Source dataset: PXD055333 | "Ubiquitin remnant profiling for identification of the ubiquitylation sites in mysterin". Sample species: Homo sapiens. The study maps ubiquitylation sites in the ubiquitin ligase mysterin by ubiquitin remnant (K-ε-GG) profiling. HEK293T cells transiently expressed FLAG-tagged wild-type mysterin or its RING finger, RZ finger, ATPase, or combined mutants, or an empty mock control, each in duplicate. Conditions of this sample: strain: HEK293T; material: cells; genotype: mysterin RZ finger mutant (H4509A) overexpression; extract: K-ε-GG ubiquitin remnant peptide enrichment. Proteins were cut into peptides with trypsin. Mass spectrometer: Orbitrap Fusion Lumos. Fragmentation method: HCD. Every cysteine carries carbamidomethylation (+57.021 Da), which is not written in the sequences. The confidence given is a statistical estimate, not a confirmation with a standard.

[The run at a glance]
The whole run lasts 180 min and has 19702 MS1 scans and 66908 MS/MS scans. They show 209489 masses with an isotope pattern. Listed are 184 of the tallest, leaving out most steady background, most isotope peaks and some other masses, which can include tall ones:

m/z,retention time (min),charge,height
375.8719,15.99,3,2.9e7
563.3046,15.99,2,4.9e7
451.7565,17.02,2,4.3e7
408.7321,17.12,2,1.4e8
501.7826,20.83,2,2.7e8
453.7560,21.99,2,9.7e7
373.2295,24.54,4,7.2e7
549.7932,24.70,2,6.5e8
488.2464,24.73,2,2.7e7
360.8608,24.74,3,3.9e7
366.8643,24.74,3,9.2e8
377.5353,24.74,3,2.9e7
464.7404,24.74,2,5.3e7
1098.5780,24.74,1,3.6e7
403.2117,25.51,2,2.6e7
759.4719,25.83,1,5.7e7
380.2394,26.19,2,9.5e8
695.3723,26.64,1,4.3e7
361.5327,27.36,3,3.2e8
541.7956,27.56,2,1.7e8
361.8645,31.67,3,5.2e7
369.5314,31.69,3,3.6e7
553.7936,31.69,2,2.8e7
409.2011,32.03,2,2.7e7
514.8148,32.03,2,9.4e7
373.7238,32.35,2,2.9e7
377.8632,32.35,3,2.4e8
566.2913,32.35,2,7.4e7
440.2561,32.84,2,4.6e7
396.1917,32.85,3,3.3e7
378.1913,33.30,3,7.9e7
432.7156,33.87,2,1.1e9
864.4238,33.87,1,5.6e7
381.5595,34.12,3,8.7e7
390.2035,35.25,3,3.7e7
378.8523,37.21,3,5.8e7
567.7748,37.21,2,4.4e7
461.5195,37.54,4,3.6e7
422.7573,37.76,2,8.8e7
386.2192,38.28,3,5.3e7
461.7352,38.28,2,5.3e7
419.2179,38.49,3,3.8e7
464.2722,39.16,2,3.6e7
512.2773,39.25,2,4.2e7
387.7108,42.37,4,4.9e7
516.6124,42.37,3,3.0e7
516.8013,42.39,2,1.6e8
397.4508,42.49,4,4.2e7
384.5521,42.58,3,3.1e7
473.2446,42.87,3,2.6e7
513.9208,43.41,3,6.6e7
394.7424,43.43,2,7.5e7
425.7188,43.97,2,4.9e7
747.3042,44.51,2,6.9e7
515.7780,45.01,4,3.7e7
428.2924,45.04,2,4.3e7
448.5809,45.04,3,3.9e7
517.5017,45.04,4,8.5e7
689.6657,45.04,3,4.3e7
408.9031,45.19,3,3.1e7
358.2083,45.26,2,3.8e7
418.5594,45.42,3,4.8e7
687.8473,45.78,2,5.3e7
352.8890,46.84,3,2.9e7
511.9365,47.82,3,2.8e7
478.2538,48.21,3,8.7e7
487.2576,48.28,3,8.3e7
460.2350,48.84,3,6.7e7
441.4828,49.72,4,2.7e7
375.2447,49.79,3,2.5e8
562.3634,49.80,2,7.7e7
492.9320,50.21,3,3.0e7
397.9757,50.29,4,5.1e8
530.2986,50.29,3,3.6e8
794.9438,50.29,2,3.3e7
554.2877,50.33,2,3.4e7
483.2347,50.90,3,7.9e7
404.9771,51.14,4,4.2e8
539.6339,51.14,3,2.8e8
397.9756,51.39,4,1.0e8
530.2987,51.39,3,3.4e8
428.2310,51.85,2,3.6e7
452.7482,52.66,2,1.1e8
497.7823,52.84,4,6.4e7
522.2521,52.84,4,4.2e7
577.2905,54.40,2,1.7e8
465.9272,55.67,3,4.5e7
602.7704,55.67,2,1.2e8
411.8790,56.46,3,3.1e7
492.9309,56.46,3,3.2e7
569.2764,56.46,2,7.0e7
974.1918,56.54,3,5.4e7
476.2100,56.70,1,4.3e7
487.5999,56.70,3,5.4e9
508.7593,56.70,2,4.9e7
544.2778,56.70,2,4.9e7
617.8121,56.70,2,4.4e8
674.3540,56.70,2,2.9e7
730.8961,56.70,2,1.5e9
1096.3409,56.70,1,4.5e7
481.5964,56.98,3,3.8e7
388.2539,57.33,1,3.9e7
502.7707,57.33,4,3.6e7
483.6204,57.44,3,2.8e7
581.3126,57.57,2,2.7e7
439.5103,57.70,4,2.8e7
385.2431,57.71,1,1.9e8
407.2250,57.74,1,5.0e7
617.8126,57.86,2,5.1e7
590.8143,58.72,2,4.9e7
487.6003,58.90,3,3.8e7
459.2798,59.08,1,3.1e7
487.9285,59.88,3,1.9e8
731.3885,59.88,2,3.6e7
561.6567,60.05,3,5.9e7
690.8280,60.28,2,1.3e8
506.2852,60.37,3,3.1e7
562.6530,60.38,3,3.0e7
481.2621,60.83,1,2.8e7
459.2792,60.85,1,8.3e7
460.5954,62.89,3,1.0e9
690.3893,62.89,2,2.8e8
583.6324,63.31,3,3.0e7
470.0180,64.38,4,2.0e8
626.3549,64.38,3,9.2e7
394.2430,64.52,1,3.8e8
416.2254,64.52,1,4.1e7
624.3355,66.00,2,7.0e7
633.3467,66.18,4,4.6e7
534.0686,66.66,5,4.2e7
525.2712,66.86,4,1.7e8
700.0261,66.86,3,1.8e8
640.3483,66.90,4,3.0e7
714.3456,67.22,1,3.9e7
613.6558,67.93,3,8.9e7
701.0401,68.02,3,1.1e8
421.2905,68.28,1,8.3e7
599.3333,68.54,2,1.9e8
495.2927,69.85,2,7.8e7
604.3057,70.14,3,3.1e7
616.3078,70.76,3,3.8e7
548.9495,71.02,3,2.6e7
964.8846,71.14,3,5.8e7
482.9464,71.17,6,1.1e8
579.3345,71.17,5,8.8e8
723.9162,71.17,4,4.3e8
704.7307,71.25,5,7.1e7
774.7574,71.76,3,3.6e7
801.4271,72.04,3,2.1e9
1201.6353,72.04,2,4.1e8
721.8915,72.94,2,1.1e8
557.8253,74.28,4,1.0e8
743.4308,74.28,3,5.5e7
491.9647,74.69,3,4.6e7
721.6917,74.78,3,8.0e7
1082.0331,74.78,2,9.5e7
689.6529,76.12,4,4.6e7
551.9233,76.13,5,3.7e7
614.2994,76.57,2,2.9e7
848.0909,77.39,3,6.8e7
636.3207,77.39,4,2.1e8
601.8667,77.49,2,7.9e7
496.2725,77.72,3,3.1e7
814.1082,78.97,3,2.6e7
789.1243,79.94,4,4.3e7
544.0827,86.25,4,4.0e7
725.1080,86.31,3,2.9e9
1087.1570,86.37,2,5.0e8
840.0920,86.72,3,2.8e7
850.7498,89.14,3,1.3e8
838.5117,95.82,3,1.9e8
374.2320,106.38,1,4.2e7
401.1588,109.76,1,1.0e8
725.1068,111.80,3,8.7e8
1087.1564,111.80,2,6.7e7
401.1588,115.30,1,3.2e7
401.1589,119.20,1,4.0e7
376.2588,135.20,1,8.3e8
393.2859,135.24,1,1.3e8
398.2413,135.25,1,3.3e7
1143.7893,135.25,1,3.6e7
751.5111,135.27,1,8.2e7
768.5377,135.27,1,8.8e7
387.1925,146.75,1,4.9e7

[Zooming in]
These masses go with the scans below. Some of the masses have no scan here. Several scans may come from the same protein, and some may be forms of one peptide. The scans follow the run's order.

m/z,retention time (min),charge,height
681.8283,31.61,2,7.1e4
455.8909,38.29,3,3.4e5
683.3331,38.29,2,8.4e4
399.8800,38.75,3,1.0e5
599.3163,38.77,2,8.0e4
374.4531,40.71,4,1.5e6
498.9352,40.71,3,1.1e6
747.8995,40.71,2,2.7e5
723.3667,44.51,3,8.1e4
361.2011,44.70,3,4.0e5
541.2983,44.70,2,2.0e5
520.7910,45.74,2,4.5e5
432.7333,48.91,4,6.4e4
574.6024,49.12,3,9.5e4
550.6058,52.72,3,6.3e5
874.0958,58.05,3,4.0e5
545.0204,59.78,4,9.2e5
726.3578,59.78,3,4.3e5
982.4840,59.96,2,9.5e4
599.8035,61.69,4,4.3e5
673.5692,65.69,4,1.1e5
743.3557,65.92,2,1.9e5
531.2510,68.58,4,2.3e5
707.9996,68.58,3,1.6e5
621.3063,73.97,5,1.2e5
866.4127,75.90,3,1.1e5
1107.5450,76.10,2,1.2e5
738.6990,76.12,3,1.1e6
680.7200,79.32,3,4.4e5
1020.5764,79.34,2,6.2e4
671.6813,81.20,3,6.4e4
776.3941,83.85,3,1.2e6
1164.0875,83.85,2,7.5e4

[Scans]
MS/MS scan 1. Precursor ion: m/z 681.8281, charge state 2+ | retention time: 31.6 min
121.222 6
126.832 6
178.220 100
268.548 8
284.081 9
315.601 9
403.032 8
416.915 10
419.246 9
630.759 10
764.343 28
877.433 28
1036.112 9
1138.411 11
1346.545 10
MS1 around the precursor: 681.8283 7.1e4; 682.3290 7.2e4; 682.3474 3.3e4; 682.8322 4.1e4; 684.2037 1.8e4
Assigned peaks: {"764.343": "y7", "877.433": "y8 +I"}
Candidates:
* ADGK(gg)ISEQSDAK | tentative

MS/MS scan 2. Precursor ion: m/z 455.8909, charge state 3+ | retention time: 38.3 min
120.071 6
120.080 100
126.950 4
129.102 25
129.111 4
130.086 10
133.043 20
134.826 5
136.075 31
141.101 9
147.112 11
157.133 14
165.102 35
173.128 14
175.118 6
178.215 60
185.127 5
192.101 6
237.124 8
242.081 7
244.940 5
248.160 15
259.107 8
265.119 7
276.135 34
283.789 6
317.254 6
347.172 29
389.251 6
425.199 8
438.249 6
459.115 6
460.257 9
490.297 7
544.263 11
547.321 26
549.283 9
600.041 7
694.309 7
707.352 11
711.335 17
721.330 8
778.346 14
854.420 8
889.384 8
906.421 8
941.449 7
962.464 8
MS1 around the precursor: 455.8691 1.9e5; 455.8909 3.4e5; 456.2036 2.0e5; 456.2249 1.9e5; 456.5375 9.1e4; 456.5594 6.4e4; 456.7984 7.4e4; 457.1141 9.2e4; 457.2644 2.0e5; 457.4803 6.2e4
Assigned peaks: {"147.112": "y1 +K", "389.251": "y2 +K(gg)", "549.283": "y3 +C", "778.346": "y5 +DN", "276.135": "b2 +FQ", "347.172": "b3 +A", "460.257": "b4 +L", "129.102": "y1-H2O", "130.086": "y1-NH3", "889.384": "y6-NH3", "259.107": "b2-NH3", "120.080": "imm. F", "133.043": "imm. C(cam)"}
Candidates:
* FQALQDNCK(gg)K | firm

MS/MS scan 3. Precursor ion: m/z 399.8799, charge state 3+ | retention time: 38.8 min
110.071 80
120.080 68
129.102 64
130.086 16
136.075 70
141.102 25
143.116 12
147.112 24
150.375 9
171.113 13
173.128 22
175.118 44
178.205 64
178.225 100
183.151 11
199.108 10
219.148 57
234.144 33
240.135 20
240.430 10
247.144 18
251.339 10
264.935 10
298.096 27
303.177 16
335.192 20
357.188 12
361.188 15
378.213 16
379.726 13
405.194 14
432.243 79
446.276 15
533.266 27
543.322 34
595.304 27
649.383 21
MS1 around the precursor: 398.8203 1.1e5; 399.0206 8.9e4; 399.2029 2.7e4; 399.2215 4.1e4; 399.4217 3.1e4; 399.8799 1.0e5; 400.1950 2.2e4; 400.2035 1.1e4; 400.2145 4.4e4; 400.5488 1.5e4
Assigned peaks: {"147.112": "y1 +K", "234.144": "y2 +S", "335.192": "y3 +T", "432.243": "y4 +P", "595.304": "y5 +Y", "247.144": "b2 +VF", "361.188": "b3 +N", "129.102": "y1-H2O", "130.086": "y1-NH3", "219.148": "a2", "120.080": "imm. F", "136.075": "imm. Y"}
Candidates:
* VFNK(gg)YPTSK | firm

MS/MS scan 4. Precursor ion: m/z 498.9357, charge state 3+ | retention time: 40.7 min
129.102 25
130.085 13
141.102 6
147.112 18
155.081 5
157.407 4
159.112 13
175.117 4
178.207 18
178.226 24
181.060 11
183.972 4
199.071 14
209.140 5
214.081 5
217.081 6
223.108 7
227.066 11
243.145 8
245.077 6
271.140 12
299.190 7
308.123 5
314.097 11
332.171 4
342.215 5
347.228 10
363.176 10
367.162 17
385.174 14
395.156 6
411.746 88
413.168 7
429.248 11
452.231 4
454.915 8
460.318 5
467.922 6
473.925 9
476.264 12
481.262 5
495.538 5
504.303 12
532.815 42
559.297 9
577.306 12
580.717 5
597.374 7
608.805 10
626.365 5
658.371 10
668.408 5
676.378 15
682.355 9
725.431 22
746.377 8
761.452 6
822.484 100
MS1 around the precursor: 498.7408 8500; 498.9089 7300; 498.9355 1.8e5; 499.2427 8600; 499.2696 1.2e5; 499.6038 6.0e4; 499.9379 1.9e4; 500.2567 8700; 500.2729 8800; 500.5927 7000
Assigned peaks: {"147.112": "y1 +K", "347.228": "y3 +TV", "460.318": "y4 +L", "597.374": "y5 +H", "299.190": "y5++", "668.408": "y6 +A", "725.431": "y7 +G", "822.484": "y8 +P", "411.746": "y8++", "532.815": "y9++ +K(gg)", "245.077": "b2 +ED", "129.102": "y1-H2O", "130.085": "y1-NH3", "227.066": "b2-H2O", "314.097": "b3-H2O", "413.168": "b4-H2O", "217.081": "a2", "155.081": "PG internal", "342.215": "VK(gg) internal", "363.176": "PGAH internal", "429.248": "SVK(gg) internal", "476.264": "PGAHL internal", "577.306": "PGAHLT internal"}
Candidates:
* EDSVK(gg)PGAHLTVK | firm

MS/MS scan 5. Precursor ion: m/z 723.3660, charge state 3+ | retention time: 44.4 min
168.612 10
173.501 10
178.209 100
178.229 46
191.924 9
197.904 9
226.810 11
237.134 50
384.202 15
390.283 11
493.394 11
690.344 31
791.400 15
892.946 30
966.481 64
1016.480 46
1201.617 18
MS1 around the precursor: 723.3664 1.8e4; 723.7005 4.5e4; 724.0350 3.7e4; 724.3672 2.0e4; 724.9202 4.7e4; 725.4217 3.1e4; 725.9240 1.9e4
Assigned peaks: {"1016.480": "y9", "892.946": "y15++", "966.481": "y16++ +F", "690.344": "y17+++ +H", "237.134": "b2 +VH", "384.202": "b3 +F"}
Candidates:
* VHFGFHK(gg)GKPESCAVTPR | tentative
* VHFGFHKGK(gg)PESCAVTPR | speculative
The peaks do not settle the modification site.

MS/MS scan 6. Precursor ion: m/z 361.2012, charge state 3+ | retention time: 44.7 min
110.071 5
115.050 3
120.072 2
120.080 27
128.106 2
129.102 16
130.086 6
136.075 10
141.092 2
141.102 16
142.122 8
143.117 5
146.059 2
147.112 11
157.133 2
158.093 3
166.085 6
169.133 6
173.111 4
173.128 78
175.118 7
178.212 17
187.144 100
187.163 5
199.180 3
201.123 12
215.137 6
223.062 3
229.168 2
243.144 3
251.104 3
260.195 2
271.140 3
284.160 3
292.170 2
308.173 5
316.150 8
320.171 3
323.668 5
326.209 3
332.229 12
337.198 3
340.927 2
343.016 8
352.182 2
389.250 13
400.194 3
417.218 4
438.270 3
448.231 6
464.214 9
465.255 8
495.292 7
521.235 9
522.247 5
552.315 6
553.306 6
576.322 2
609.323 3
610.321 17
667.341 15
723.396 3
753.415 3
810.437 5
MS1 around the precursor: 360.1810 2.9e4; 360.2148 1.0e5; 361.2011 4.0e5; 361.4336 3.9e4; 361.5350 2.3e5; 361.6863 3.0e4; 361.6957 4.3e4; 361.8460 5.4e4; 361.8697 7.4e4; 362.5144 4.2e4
Assigned peaks: {"147.112": "y1 +K", "389.250": "y2 +K(gg)", "552.315": "y3 +Y", "667.341": "y4 +D", "215.137": "b2 +TI", "129.102": "y1-H2O", "130.086": "y1-NH3", "284.160": "b3-H2O", "187.144": "a2", "316.150": "SLD internal", "521.235": "DYK(gg) internal", "136.075": "imm. Y"}
Candidates:
* TISLDYK(gg)K | firm

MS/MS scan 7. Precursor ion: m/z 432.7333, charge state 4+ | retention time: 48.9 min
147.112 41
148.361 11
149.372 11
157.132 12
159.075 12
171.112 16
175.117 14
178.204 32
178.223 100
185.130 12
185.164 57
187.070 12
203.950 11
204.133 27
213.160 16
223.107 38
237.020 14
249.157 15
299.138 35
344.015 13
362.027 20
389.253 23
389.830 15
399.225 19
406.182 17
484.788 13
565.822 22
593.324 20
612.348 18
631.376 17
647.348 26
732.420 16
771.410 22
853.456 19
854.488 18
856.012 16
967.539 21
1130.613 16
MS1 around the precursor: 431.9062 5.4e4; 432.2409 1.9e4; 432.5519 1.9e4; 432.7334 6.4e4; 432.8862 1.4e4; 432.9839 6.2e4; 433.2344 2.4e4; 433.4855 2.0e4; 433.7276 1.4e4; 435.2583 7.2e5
Assigned peaks: {"147.112": "y1 +K", "612.348": "y5", "854.488": "y6 +K(gg)", "1130.613": "y8 +YL", "565.822": "y8++", "647.348": "y9++ +Y", "185.130": "b2 +IA", "157.132": "a2"}
Candidates:
* IASYYYLK(gg)HQTVK | firm

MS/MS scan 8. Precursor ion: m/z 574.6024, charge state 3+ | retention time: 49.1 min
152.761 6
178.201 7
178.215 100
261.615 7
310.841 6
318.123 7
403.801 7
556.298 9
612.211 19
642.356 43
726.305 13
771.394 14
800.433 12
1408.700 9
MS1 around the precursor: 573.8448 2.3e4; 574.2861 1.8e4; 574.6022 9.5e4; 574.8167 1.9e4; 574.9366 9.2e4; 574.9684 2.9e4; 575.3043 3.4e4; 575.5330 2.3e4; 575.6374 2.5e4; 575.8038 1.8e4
Assigned peaks: {"642.356": "y5", "771.394": "y6 +E", "612.211": "b5"}
Candidates:
* (ac)-MEGHDPK(gg)EPEQLR | good

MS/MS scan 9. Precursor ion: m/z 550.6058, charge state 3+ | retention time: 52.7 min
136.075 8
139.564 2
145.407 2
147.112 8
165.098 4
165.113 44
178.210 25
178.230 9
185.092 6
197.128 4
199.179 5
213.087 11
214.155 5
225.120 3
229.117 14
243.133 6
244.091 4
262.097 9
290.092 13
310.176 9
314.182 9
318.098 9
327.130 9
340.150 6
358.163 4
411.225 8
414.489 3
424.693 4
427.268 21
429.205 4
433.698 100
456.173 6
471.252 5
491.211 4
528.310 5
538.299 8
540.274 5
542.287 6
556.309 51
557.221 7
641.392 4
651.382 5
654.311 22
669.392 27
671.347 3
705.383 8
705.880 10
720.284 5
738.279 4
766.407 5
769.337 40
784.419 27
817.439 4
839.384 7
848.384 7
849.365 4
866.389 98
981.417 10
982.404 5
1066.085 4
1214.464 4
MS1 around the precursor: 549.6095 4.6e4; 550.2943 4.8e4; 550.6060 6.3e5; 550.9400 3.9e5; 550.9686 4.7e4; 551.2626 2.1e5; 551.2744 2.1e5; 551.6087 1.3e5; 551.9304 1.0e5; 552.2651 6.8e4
Assigned peaks: {"147.112": "y1 +K", "310.176": "y2 +Y", "411.225": "y3 +T", "654.311": "y5 +NE", "769.337": "y6 +D", "866.389": "y7 +P", "433.698": "y7++", "981.417": "y8 +D", "491.211": "y8++", "314.182": "b2 +K(gg)A", "427.268": "b3 +L", "556.309": "b4 +E", "669.392": "b5 +L", "784.419": "b6 +D", "848.384": "y7-H2O", "849.365": "y7-NH3", "424.693": "y7-H2O++", "538.299": "b4-H2O", "651.382": "b5-H2O", "766.407": "b6-H2O", "528.310": "a4", "185.092": "DP-CO internal", "213.087": "DP internal", "229.117": "LD internal", "243.133": "LE internal", "244.091": "NE internal", "327.130": "PDN internal", "340.150": "ELD-H2O internal", "358.163": "ELD internal", "456.173": "PDNE internal", "557.221": "PDNET internal", "720.284": "PDNETY internal", "136.075": "imm. Y"}
Candidates:
* K(gg)ALELDPDNETYK | firm

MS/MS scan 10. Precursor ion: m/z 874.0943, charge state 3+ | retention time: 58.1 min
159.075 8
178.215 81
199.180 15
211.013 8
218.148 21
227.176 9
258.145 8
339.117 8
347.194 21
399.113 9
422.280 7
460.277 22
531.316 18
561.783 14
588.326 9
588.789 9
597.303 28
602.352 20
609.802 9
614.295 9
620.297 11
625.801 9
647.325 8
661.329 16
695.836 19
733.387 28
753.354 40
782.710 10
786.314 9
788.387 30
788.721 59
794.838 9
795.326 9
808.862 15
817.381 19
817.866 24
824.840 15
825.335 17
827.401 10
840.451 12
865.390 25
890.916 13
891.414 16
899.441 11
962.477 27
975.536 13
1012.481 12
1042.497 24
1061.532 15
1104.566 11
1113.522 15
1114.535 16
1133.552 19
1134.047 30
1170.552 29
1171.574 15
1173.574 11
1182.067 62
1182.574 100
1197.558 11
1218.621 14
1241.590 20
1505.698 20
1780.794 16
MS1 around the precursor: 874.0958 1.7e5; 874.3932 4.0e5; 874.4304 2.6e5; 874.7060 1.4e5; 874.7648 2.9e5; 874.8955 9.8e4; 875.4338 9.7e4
Assigned peaks: {"620.297": "y5", "962.477": "y8 +TIQ", "1061.532": "y9 +V", "1780.794": "y15", "890.916": "y15++", "1197.558": "y20++", "227.176": "b2 +IL", "840.451": "b7", "258.145": "y2-H2O", "1171.574": "y10-H2O", "199.180": "a2", "891.414": "y15++ M+1"}
Candidates:
* ILGENAK(gg)PNYGCQVTIQSEQEK | tentative

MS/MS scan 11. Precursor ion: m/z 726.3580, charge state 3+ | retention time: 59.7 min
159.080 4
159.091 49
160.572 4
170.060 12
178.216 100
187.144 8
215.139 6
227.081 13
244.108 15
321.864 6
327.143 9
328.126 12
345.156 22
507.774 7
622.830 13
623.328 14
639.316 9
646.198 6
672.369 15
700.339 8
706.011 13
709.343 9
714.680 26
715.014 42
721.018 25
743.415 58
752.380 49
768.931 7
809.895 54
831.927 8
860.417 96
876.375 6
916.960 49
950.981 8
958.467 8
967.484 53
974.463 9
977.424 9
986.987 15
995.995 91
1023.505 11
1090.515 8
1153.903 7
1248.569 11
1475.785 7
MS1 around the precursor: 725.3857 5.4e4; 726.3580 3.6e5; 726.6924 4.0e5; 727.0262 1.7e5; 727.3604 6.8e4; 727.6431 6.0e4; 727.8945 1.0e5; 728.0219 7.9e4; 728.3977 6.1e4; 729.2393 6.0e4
Assigned peaks: {"743.415": "y5", "507.774": "y7++ +RD", "622.830": "y9++ +VM", "672.369": "y10++ +V", "752.380": "y11++ +C", "809.895": "y12++ +D", "860.417": "y13++ +T", "916.960": "y14++ +L", "967.484": "y15++ +T", "995.995": "y16++ +G", "244.108": "b2 +WG", "345.156": "b3 +T", "986.987": "y16-H2O++", "327.143": "b3-H2O", "187.144": "TL-CO internal", "215.139": "TL internal", "159.091": "imm. W", "623.328": "y9++ M+1"}
Candidates:
* WGTLTDCVVMRDPQTK(gg)R | firm

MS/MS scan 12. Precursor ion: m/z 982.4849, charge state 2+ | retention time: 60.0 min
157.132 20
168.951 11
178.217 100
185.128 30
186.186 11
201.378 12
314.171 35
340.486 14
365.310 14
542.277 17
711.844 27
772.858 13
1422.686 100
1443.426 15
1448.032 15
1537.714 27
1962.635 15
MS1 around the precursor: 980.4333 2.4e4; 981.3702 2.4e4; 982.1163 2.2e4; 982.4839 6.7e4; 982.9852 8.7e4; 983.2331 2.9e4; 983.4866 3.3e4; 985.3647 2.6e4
Assigned peaks: {"1422.686": "y11", "711.844": "y11++", "1537.714": "y12 +D", "185.128": "b2 +AL", "314.171": "b3 +E", "542.277": "b5 +LD", "157.132": "a2"}
Candidates:
* ALELDPDNETYK(gg)SNLK | fair
* ALELDPDNETYKSNLK(gg) | speculative
The peaks do not settle the modification site.

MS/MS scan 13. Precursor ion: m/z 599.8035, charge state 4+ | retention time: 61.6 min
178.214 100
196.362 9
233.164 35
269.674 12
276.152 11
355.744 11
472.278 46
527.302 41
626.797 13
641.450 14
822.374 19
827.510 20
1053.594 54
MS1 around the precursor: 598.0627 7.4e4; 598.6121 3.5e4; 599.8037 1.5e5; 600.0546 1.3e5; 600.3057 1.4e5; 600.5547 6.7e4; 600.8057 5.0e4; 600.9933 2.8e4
Assigned peaks: {"276.152": "y2 +EK", "472.278": "y4 +PV", "827.510": "y6 +LK(gg)", "1053.594": "y8 +PE", "527.302": "y8++", "233.164": "a2"}
Candidates:
* FLNEHLQEACTPELK(gg)PVEK | tentative

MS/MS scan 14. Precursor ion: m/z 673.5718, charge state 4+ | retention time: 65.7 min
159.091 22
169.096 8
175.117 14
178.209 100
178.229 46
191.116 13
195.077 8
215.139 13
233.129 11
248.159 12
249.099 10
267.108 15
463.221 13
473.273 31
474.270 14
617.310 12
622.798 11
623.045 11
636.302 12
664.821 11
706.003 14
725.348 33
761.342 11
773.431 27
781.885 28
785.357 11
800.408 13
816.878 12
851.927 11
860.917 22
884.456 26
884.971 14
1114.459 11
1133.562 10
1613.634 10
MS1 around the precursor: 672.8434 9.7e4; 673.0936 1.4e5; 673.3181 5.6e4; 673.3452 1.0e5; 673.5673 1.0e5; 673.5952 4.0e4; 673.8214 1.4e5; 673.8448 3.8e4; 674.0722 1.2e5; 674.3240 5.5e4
Assigned peaks: {"248.159": "y2 +TK", "473.273": "y4 +PQ", "617.310": "y10++", "725.348": "y12++ +TD", "781.885": "y13++ +L", "860.917": "y15++ +GT", "636.302": "y16+++ +W", "267.108": "b2 +EH", "785.357": "b5 +FEK(gg)", "851.927": "y15-H2O++", "249.099": "b2-H2O", "159.091": "imm. W"}
Candidates:
* EHFEK(gg)WGTLTDCVVMRDPQTK | good

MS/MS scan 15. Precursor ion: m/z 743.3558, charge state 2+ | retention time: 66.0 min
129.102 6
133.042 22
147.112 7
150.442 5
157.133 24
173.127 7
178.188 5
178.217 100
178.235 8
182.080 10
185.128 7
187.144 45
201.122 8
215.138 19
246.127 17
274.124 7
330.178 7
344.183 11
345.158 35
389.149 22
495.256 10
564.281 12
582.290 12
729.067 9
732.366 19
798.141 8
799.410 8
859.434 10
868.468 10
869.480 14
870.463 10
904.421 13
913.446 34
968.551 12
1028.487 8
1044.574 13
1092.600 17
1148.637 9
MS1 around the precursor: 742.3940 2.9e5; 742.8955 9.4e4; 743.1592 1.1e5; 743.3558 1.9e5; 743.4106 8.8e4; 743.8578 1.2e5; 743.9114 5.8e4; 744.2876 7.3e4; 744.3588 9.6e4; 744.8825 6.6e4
Assigned peaks: {"182.080": "y1 +Y", "495.256": "y3 +K(gg)A", "582.290": "y4 +S", "913.446": "y7 +PAY", "1028.487": "y8 +D", "185.128": "b2 +AI", "345.158": "b3 +C", "904.421": "b8", "564.281": "y4-H2O", "157.133": "a2", "389.149": "CID internal", "732.366": "PAYSK(gg)A internal", "133.042": "imm. C(cam)"}
Candidates:
* AICIDPAYSK(gg)AY | firm

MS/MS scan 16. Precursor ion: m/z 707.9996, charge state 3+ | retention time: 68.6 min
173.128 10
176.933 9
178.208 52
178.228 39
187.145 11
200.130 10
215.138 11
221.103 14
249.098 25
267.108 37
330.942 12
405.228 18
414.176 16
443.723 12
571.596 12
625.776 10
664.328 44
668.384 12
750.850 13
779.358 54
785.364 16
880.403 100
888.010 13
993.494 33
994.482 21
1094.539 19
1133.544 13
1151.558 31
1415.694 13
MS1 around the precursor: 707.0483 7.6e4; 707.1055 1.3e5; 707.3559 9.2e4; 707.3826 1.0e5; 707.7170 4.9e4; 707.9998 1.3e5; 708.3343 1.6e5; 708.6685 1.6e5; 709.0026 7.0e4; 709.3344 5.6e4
Assigned peaks: {"405.228": "y3 +VMR", "664.328": "y5 +CV", "779.358": "y6 +D", "880.403": "y7 +T", "993.494": "y8 +L", "1094.539": "y9 +T", "1151.558": "y10 +G", "267.108": "b2 +EH", "414.176": "b3 +F", "785.364": "b5 +EK(gg)", "1133.544": "y10-H2O", "249.098": "b2-H2O", "187.145": "TL-CO internal", "215.138": "TL internal"}
Candidates:
* EHFEK(gg)WGTLTDCVVMR | firm

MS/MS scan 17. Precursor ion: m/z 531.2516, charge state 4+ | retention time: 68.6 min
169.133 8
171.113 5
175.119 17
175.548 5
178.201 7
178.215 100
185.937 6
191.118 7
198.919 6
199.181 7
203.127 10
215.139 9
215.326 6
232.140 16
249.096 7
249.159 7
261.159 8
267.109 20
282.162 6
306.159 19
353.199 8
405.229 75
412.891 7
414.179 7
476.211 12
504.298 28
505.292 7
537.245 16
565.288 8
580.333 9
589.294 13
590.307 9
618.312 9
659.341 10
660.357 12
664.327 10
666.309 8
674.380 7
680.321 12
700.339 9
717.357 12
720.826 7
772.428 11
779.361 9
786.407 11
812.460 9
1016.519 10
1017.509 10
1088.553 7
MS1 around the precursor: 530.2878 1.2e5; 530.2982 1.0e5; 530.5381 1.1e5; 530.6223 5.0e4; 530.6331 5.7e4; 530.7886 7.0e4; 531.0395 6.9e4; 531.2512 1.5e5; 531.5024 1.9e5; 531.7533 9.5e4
Same neutral mass as scan 16, at another charge and at about the same time. The peaks in common include that scan's b2, b3, y3, y5 and y6.
Assigned peaks: {"175.119": "y1 +R", "306.159": "y2 +M", "405.229": "y3 +V", "504.298": "y4 +V", "664.327": "y5 +C", "779.361": "y6 +D", "267.109": "b2 +EH", "414.179": "b3 +F", "249.096": "b2-H2O", "720.826": "b11-H2O++"}
Candidates:
* EHFEK(gg)WGTLTDCVVMR | firm

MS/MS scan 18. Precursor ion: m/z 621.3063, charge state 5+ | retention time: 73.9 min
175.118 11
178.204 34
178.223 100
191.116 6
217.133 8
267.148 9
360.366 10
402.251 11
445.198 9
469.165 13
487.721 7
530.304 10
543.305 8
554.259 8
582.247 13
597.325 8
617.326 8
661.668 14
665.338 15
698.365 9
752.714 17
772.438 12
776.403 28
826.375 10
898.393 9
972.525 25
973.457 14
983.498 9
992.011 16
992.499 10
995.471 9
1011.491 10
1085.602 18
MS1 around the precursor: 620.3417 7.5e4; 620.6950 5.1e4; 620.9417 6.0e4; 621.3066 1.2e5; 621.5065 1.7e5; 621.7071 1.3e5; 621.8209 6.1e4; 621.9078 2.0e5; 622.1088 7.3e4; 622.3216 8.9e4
Assigned peaks: {"175.118": "y1 +R", "402.251": "y3 +VQ", "530.304": "y4 +Q", "772.438": "y5 +K(gg)", "972.525": "y7 +AE", "1085.602": "y8 +L", "543.305": "y8++", "992.011": "y16++", "661.668": "y16+++", "469.165": "b4", "582.247": "b5 +I", "826.375": "b7 +PF", "983.498": "y16-NH3++"}
Candidates:
* NCGHIPFFFPTQGHDYVLAEK(gg)QVQR | good

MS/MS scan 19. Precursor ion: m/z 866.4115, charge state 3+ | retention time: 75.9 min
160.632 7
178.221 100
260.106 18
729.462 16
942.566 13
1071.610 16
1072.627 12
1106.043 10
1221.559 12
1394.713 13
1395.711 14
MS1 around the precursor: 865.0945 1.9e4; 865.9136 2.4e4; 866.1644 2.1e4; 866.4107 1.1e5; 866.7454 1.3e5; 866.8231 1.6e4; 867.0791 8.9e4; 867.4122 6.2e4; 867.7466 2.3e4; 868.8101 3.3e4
Assigned peaks: {"729.462": "y5", "942.566": "y7 +NV", "1071.610": "y8 +E", "1394.713": "y10 +CY", "260.106": "b2 +MQ", "1395.711": "y10 M+1"}
Candidates:
* MQQLNNMDEVCYENVLK(gg)QVK | good

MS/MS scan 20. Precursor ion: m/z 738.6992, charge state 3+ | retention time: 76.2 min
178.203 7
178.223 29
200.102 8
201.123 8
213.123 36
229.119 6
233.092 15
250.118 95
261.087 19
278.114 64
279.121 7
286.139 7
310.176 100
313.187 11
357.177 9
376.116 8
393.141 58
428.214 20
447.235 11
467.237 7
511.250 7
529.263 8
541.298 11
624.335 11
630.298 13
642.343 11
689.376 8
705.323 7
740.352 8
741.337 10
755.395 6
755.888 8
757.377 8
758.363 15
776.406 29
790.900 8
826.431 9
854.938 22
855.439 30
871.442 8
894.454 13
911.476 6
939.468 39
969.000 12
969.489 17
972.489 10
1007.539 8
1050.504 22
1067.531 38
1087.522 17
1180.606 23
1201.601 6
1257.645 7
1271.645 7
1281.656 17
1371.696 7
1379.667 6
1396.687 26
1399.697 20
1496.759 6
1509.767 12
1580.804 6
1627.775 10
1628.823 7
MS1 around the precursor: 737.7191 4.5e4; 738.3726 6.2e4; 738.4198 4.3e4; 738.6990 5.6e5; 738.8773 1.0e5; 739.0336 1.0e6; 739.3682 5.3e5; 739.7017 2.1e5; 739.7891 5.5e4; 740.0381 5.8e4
Assigned peaks: {"213.123": "y2 +PP", "310.176": "y3 +P", "447.235": "y4 +H", "689.376": "y5 +K(gg)", "776.406": "y6 +S", "939.468": "y7 +Y", "1067.531": "y8 +Q", "1180.606": "y9 +I", "1281.656": "y10 +T", "1396.687": "y11 +D", "1509.767": "y12 +L", "755.395": "y12++", "1580.804": "y13 +A", "790.900": "y13++", "826.431": "y14++ +A", "854.938": "y15++ +G", "911.476": "y16++ +I", "969.000": "y17++ +D", "278.114": "b2 +NY", "393.141": "b3 +D", "705.323": "b7", "1379.667": "y11-NH3", "261.087": "b2-NH3", "376.116": "b3-NH3", "250.118": "a2", "200.102": "GAA internal", "201.123": "DI-CO internal", "229.119": "DI internal", "286.139": "DIG internal", "313.187": "IGAA internal", "357.177": "DIGA internal", "467.237": "SK(gg)H internal", "630.298": "YSK(gg)H internal", "855.439": "y15++ M+1"}
Candidates:
* NYDIGAALDTIQYSK(gg)HPPP | firm

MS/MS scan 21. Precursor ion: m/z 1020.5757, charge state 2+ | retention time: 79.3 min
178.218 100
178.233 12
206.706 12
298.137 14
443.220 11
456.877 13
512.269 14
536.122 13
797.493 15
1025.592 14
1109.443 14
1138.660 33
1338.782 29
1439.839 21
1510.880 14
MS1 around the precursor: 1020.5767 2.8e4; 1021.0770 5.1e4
Assigned peaks: {"797.493": "y6", "1025.592": "y8 +NN", "1138.660": "y9 +L", "1338.782": "y11 +SI", "1439.839": "y12 +T", "1510.880": "y13 +A", "298.137": "b3-H2O", "512.269": "b5-H2O"}
Candidates:
* ESVLTATSILNNPIVK(gg)AR | good

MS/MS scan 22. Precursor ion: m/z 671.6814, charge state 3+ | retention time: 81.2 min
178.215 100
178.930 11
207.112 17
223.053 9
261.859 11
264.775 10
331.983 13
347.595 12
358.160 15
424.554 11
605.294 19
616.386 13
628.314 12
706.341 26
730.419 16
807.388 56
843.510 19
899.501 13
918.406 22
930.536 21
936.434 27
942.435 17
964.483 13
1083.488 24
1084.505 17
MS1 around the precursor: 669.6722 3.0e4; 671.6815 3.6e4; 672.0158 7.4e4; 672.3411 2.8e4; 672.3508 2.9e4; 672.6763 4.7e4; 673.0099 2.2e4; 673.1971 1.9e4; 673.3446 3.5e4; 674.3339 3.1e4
Assigned peaks: {"605.294": "y5", "706.341": "y6 +T", "807.388": "y7 +T", "936.434": "y8 +E", "1083.488": "y9 +F", "616.386": "b4", "730.419": "b6 +GG", "843.510": "b7 +L", "930.536": "b8 +S", "918.406": "y8-H2O"}
Candidates:
* K(gg)LFIGGLSFETTDDSLR | firm

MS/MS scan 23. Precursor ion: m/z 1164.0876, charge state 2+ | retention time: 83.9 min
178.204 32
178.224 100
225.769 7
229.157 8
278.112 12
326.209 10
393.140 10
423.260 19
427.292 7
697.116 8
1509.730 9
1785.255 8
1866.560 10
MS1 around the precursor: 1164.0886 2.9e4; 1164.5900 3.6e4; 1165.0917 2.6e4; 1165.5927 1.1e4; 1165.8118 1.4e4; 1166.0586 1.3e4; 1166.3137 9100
Relative to scan 20, this peptide measures about 113.08 Da heavier. Recurring here: that scan's b2 and b3. Moved by the same mass: scan 20's y2 to 326.209 (y3 here), y3 to 423.260 (y4 here).
Assigned peaks: {"229.157": "y2 +PL", "326.209": "y3 +P", "423.260": "y4 +P", "278.112": "b2 +NY", "393.140": "b3 +D"}
Candidates:
* NYDIGAALDTIQYSK(gg)HPPPL | good

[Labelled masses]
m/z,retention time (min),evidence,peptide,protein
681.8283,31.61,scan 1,ADGK(gg)ISEQSDAK (uncertain),"ATP5F1A, if the peptide is right"
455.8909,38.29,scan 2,FQALQDNCK(gg)K,ASCC3
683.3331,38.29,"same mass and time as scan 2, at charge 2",FQALQDNCK(gg)K,ASCC3
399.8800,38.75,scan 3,VFNK(gg)YPTSK,ASCC3
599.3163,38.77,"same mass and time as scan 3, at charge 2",VFNK(gg)YPTSK,ASCC3
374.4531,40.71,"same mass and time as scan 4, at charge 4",EDSVK(gg)PGAHLTVK,HNRNPA3
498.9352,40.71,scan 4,EDSVK(gg)PGAHLTVK,HNRNPA3
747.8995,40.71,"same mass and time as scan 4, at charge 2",EDSVK(gg)PGAHLTVK,HNRNPA3
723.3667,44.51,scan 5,VHFGFHK(gg)GKPESCAVTPR (only a guess),"ASCC3, if the peptide is right"
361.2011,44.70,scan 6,TISLDYK(gg)K,ASCC3
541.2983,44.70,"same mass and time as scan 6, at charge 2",TISLDYK(gg)K,ASCC3
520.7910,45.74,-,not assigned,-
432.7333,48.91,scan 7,IASYYYLK(gg)HQTVK,ASCC3
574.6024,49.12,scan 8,(ac)-MEGHDPK(gg)EPEQLR,a variant or close relative of HNRNPA3
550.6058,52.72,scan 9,K(gg)ALELDPDNETYK,SGTA
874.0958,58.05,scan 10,ILGENAK(gg)PNYGCQVTIQSEQEK (uncertain),"ASCC3, if the peptide is right"
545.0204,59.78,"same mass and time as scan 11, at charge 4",WGTLTDCVVMRDPQTK(gg)R,HNRNPA3
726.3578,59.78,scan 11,WGTLTDCVVMRDPQTK(gg)R,HNRNPA3
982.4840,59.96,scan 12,ALELDPDNETYK(gg)SNLK (site uncertain),SGTA
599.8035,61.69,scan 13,FLNEHLQEACTPELK(gg)PVEK (uncertain),"ASCC3, if the peptide is right"
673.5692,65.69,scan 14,EHFEK(gg)WGTLTDCVVMRDPQTK,HNRNPA3
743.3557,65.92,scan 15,AICIDPAYSK(gg)AY,SGTA
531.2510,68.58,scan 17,EHFEK(gg)WGTLTDCVVMR,HNRNPA3
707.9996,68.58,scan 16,EHFEK(gg)WGTLTDCVVMR,HNRNPA3
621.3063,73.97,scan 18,NCGHIPFFFPTQGHDYVLAEK(gg)QVQR,ASCC3
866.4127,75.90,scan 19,MQQLNNMDEVCYENVLK(gg)QVK,ASCC3
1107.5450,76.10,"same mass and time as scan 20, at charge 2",NYDIGAALDTIQYSK(gg)HPPP,SQSTM1
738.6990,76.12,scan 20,NYDIGAALDTIQYSK(gg)HPPP,SQSTM1
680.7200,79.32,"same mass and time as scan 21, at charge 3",ESVLTATSILNNPIVK(gg)AR,ZNF326
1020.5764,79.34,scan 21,ESVLTATSILNNPIVK(gg)AR,ZNF326
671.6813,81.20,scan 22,K(gg)LFIGGLSFETTDDSLR,HNRNPA3
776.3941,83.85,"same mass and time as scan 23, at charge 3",NYDIGAALDTIQYSK(gg)HPPPL,SQSTM1
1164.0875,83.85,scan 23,NYDIGAALDTIQYSK(gg)HPPPL,SQSTM1

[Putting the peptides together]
- Scans 2, 3, 6, 7, 18 and 19: 6 peptides of Activating signal cointegrator 1 complex subunit 3 (ASCC3, Q8N3C0). These scans cover residues 191-198, 303-312, 694-713, 741-765, 1366-1374 and 1818-1830 of its 2202 residues. Scans 5, 10 and 13 may belong here too.
- Scans 4, 8, 11, 14, 16, 17 and 22: 6 peptides of Heterogeneous nuclear ribonucleoprotein A3 (HNRNPA3, P51991) or of its close relatives.
- Scans 9, 12 and 15: 3 peptides of Small glutamine-rich tetratricopeptide repeat-containing protein alpha (SGTA, O43765). These scans cover residues 151-162 and 184-200 of its 313 residues.
- Scans 20 and 23: 2 peptides of Sequestosome-1 (SQSTM1, Q13501). These scans cover residues 421-440 of its 440 residues.